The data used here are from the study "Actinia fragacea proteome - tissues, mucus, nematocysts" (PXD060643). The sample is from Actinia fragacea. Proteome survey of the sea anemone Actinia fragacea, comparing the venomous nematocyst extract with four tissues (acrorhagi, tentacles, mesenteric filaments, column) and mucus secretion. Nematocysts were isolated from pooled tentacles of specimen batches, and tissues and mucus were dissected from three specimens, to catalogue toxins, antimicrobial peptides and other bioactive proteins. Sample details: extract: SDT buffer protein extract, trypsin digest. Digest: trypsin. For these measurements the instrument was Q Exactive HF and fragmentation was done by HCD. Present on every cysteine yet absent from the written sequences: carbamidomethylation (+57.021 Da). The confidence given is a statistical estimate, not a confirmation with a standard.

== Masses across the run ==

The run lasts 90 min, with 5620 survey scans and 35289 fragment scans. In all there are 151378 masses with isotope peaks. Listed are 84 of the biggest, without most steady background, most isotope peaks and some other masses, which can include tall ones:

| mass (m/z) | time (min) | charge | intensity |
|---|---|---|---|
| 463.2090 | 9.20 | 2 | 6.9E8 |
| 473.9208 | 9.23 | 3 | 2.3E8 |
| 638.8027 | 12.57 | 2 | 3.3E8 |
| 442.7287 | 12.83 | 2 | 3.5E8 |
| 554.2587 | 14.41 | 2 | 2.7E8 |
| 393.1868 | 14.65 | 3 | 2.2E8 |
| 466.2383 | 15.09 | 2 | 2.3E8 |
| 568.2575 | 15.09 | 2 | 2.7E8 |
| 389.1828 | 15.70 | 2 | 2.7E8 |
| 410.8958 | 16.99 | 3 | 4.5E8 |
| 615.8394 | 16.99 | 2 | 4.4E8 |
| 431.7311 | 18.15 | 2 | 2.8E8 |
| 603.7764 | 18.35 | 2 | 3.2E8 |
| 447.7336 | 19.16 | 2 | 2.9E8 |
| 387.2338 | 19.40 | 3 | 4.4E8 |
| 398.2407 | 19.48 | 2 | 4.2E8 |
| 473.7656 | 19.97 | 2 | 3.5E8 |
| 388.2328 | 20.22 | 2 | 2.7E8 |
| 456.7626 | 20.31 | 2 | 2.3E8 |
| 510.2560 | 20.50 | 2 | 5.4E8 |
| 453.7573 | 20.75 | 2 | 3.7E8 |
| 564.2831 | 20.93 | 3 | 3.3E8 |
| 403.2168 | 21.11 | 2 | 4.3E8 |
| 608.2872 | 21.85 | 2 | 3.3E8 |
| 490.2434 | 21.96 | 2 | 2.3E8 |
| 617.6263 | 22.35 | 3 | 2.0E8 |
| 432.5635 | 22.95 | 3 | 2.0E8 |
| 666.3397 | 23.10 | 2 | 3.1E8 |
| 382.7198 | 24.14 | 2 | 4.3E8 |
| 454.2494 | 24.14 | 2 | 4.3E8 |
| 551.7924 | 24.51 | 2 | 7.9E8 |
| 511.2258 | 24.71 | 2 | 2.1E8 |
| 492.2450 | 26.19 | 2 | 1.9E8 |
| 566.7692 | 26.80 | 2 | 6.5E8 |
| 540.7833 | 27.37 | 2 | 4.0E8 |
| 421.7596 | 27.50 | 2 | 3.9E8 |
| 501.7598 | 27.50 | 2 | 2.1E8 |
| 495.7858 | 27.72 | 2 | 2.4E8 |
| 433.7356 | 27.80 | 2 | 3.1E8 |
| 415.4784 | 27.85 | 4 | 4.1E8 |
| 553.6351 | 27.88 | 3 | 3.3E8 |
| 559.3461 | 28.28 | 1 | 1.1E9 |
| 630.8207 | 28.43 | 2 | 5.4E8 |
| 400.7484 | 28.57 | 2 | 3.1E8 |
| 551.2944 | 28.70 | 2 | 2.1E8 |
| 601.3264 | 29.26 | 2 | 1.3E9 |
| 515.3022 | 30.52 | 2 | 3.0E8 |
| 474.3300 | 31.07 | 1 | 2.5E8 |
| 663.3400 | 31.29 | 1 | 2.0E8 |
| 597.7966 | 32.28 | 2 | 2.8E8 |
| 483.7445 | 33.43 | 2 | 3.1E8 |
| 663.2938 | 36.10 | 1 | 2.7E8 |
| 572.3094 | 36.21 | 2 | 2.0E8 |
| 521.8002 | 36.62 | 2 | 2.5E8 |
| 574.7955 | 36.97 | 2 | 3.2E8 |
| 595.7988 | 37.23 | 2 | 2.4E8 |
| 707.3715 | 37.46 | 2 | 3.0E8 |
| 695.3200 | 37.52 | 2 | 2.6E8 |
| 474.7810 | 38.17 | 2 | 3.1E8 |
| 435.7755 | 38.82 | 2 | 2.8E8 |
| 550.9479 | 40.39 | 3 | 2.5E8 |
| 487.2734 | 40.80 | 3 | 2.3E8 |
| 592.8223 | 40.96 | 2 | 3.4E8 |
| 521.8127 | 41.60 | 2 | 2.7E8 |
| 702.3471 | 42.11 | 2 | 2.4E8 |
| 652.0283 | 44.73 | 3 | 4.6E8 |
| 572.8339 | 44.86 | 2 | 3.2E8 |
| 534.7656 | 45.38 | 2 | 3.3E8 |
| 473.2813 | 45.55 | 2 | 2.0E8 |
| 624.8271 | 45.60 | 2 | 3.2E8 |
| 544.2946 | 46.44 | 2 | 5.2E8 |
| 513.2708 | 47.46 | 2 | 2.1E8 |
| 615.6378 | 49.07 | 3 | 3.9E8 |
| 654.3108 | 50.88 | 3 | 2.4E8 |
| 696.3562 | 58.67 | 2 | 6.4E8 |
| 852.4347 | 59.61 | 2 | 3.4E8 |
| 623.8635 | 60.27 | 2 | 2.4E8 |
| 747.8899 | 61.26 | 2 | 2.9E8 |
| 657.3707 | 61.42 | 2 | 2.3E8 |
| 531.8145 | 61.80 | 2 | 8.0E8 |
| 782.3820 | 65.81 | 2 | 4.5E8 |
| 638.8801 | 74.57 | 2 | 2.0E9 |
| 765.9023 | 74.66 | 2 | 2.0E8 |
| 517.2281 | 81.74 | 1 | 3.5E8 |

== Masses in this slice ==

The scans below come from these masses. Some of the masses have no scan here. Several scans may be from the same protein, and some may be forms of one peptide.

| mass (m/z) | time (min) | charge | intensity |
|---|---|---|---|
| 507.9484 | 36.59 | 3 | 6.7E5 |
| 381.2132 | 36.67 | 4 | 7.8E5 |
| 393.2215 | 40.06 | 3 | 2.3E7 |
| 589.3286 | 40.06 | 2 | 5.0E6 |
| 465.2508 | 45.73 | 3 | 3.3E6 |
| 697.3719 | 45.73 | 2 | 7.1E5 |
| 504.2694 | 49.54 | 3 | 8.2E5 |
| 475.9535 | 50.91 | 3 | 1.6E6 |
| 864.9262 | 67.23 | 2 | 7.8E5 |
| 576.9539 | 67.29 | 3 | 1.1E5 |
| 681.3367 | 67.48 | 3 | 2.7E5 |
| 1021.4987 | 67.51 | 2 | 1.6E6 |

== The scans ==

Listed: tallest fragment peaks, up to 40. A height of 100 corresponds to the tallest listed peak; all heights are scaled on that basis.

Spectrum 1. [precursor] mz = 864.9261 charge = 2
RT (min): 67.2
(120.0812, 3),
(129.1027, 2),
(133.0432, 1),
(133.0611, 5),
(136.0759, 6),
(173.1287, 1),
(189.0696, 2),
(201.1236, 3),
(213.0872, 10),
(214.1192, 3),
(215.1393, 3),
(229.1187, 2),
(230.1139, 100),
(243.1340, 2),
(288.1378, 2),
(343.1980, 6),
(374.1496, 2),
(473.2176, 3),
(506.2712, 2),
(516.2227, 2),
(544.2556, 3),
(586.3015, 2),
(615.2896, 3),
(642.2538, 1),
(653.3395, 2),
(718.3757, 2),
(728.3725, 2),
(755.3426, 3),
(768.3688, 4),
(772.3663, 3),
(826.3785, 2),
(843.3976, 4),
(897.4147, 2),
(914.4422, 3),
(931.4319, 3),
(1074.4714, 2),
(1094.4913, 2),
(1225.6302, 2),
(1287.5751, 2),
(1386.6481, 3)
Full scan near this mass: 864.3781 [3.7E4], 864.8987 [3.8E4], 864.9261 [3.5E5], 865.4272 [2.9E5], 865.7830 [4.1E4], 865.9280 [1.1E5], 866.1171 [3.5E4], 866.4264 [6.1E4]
Fragment annotation: C(cam) immonium 133.0432; y1 133.0611; b2 189.0696; int. VE-CO 201.1236; y2-NH3 213.0872; int. VN 214.1192; int. VE 229.1187; y2 230.1139; b3 288.1378; y3 343.1980; int. CVN 374.1496; int. CVNV 473.2176; b6-NH3 642.2538; b7-NH3 755.3426; b7 772.3663; b8-NH3 826.3785; b8 843.3976; b9-NH3 897.4147; b9 914.4422; b10 1074.4714; b12 1287.5751; b13 1386.6481
Possible peptides:
  GMVEQNLAACVNVIPN | secure

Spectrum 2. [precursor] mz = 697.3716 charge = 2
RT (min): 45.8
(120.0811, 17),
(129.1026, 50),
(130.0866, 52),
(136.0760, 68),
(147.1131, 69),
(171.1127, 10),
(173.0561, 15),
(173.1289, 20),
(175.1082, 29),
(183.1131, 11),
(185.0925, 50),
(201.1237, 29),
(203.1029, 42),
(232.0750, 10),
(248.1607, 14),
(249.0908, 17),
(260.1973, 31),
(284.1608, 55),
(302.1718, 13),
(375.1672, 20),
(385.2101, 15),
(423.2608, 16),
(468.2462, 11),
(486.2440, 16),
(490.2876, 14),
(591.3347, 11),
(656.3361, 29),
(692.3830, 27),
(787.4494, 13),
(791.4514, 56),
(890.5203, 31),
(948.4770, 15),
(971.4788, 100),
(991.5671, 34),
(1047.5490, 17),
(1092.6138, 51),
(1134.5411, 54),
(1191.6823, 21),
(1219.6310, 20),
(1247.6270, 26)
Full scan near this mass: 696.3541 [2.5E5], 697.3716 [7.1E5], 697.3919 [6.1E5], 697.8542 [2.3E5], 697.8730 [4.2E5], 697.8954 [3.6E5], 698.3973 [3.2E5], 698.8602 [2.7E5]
Fragment annotation: y1-H2O 129.1026; y1-NH3 130.0866; Y immonium 136.0760; y1 147.1131; y2 260.1973; b7(2+) 385.2101; y3 423.2608; b9(2+) 486.2440; b6 656.3361; b9 971.4788; b10 1134.5411; a11 1219.6310; b11 1247.6270
Possible peptides:
  STRVPDISDYIK | probable
Probable co-eluting peptide: TTVTTVVTTIETK, charge 2, m/z 697.39; its peaks: b2 203.1029; y2 248.1607; b3 302.1718; y4 490.2876; y5 591.3347; y6 692.3830; y7 791.4514; y8 890.5203; y9 991.5671; y10 1092.6138; y11 1191.6823

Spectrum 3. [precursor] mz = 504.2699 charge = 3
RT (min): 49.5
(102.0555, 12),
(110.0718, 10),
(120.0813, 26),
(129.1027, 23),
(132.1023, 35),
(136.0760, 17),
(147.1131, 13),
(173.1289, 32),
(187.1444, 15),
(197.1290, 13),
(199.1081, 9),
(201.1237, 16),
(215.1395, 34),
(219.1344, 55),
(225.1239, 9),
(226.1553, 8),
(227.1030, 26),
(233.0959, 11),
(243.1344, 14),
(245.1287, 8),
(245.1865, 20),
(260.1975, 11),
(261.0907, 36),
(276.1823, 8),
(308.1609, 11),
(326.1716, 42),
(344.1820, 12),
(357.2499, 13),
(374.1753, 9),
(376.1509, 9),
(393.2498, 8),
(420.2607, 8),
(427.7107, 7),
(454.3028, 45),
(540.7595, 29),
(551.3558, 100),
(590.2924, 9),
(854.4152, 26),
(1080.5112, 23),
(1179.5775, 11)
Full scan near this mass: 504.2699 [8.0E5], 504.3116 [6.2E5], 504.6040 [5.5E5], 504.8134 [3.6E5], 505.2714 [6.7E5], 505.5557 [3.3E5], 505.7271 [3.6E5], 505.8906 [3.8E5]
Fragment annotation: E immonium 102.0555; H immonium 110.0718; y1 132.1023; Y immonium 136.0760; y2-H2O 201.1237; y2 219.1344; int. VPE-H2O 308.1609; int. VPE 326.1716; int. PYD 376.1509; b7(2+) 427.7107; b9(2+) 540.7595; b10(2+) 590.2924; b7 854.4152; b9 1080.5112; b10 1179.5775
Possible peptides:
  KNHPYDVPEVISL | probable

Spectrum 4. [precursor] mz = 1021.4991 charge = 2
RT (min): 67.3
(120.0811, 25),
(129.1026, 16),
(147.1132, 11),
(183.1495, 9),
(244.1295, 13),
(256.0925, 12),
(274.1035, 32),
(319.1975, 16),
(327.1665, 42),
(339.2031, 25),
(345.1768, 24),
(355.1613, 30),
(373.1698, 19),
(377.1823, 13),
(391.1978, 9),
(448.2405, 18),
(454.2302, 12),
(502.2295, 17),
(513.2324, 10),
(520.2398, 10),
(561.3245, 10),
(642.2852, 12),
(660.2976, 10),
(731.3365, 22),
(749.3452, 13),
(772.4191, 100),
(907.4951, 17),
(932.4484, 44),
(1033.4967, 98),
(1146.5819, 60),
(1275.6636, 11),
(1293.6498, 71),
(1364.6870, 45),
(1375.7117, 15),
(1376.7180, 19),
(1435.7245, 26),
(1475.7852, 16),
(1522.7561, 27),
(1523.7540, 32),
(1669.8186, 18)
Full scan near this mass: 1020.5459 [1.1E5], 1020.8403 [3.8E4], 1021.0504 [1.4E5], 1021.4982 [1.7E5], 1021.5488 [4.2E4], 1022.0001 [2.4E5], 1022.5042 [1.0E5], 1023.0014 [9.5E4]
Fragment annotation: F immonium 120.0811; y1-H2O 129.1026; y1 147.1132; int. SGV 244.1295; b3-H2O 256.0925; b3 274.1035; y3 319.1975; a4 345.1768; b4-H2O 355.1613; b4 373.1698; int. FSAA 377.1823; int. SGVF 391.1978; y4 448.2405; int. PNLE 454.2302; b5-H2O 502.2295; b5 520.2398; y5 561.3245; b7-H2O 660.2976; b8-H2O 731.3365; b8 749.3452; y7 772.4191; y8 932.4484; y9 1033.4967; y10 1146.5819; y11 1293.6498; y12 1364.6870; y13 1435.7245; y14 1522.7561; y14 iso1 1523.7540; y15 1669.8186
Possible peptides:
  ESGVFSAAFITCPNLETAK | secure

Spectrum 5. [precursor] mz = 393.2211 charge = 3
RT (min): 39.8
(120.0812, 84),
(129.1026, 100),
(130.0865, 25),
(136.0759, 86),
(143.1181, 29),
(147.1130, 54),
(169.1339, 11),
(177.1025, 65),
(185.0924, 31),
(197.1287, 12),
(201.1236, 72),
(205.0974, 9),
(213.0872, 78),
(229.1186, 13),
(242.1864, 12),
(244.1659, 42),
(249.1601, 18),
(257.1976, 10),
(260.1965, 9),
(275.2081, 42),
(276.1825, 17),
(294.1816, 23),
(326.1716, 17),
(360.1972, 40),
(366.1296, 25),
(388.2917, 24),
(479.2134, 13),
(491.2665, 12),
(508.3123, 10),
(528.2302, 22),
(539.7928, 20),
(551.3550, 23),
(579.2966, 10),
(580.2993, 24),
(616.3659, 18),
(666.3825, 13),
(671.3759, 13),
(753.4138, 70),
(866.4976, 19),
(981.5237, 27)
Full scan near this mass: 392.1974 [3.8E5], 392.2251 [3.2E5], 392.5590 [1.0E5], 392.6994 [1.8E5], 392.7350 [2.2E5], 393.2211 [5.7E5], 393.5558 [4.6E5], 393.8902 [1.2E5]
Fragment annotation: y1-H2O 129.1026; y1-NH3 130.0865; Y immonium 136.0759; y1 147.1130; a2 169.1339; b2 197.1287; y2-H2O 257.1976; y2 275.2081; y4(2+) 276.1825; int. PDI 326.1716; y9(3+) 360.1972; int. SDY 366.1296; y3 388.2917; int. ISDY 479.2134; y8(2+) 491.2665; int. PDISD 528.2302; y9(2+) 539.7928; y4 551.3550; y5 666.3825; y6 753.4138; y7 866.4976; y8 981.5237
Possible peptides:
  VPDISDYIKK | secure

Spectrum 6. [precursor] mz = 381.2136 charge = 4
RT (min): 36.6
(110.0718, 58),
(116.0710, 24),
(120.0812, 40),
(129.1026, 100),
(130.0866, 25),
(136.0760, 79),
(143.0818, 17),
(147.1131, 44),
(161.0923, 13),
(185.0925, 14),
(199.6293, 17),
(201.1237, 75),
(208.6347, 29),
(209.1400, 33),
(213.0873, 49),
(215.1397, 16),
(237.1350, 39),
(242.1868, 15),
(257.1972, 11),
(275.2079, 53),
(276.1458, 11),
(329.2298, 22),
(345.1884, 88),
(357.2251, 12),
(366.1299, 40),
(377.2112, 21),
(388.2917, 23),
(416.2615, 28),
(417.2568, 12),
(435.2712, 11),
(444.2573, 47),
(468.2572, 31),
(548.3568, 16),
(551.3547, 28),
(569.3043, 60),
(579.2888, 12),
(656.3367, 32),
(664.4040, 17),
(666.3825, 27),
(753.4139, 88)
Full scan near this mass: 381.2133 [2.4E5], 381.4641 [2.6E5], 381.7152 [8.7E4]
Relative to scan 2, the neutral mass is about 128.10 Da heavier. The peaks in common include that scan's b6 and y1. Shifted by that mass: that scan's y2 to 388.2917 (y3 here), y3 to 551.3547 (y4 here).
Fragment annotation: y1-H2O 129.1026; y1-NH3 130.0866; Y immonium 136.0760; y1 147.1131; a2 161.0923; int. PD-CO 185.0925; int. IS 201.1237; int. PD 213.0873; int. IK 242.1868; y2-H2O 257.1972; y2 275.2079; b3 345.1884; int. TRV 357.2251; int. SDY 366.1299; y6(2+) 377.2112; y3 388.2917; a4 416.2615; b4 444.2573; int. RVPD 468.2572; y4 551.3547; b6 656.3367; y5 666.3825; y6 753.4139
Possible peptides:
  STRVPDISDYIKK | secure

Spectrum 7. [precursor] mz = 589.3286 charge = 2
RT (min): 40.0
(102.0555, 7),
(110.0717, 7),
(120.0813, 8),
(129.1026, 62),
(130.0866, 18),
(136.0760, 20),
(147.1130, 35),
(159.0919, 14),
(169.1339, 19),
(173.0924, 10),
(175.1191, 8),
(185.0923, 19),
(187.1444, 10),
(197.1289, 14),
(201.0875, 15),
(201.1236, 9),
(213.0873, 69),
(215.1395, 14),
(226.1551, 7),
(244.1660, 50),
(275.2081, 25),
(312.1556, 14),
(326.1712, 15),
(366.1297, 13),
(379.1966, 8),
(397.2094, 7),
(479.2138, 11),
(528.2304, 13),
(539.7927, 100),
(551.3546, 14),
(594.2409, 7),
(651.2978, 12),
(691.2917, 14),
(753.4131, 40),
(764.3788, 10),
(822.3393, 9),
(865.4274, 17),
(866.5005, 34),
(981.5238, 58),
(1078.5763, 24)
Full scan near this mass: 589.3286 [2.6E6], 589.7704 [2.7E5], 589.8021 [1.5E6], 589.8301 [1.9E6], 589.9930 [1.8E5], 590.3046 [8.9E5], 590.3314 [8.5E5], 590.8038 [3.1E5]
Same neutral mass as scan 5, in a different charge state and at about the same time. The peaks in common include that scan's b2, y1, y2, y4, y6, y7, y8 and y9(2+).
Fragment annotation: y1-H2O 129.1026; y1-NH3 130.0866; Y immonium 136.0760; y1 147.1130; a2 169.1339; int. PD-CO 185.0923; b2 197.1289; int. IS 201.1236; int. PD 213.0873; y2 275.2081; b3 312.1556; int. PDI 326.1712; int. SDY 366.1297; int. ISDY 479.2138; int. PDISD 528.2304; y9(2+) 539.7927; y4 551.3546; int. PDISDY 691.2917; y6 753.4131; y7 866.5005; y8 981.5238; y9 1078.5763
Possible peptides:
  VPDISDYIKK | secure

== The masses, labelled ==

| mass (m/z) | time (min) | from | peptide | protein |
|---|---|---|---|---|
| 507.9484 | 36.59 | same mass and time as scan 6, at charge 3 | STRVPDISDYIKK | Protein CutA homolog (A0A6P8I2X6) |
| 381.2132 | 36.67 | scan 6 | STRVPDISDYIKK | Protein CutA homolog (A0A6P8I2X6) |
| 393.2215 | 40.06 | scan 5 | VPDISDYIKK | Protein CutA homolog (A0A6P8I2X6) |
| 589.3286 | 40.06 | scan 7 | VPDISDYIKK | Protein CutA homolog (A0A6P8I2X6) |
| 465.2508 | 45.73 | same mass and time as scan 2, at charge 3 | STRVPDISDYIK | Protein CutA homolog (A0A6P8I2X6) |
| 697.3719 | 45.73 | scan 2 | STRVPDISDYIK | Protein CutA homolog (A0A6P8I2X6) |
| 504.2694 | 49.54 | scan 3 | KNHPYDVPEVISL | Protein CutA homolog (A0A6P8I2X6) |
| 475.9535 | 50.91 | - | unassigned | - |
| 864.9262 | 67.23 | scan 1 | GMVEQNLAACVNVIPN | Protein CutA homolog (A0A6P8I2X6) |
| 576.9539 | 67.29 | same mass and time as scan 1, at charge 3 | GMVEQNLAACVNVIPN | Protein CutA homolog (A0A6P8I2X6) |
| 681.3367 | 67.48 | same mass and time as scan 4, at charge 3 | ESGVFSAAFITCPNLETAK | Protein CutA homolog (A0A6P8I2X6) |
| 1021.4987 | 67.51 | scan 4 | ESGVFSAAFITCPNLETAK | Protein CutA homolog (A0A6P8I2X6) |

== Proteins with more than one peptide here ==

- Scans 1, 2, 3, 4, 5, 6 and 7: 6 peptides of Protein CutA homolog (LOC116297729, A0A6P8I2X6, Actinia tenebrosa). These scans cover residues 29-47, 52-67 and 92-116 of its 139 residues.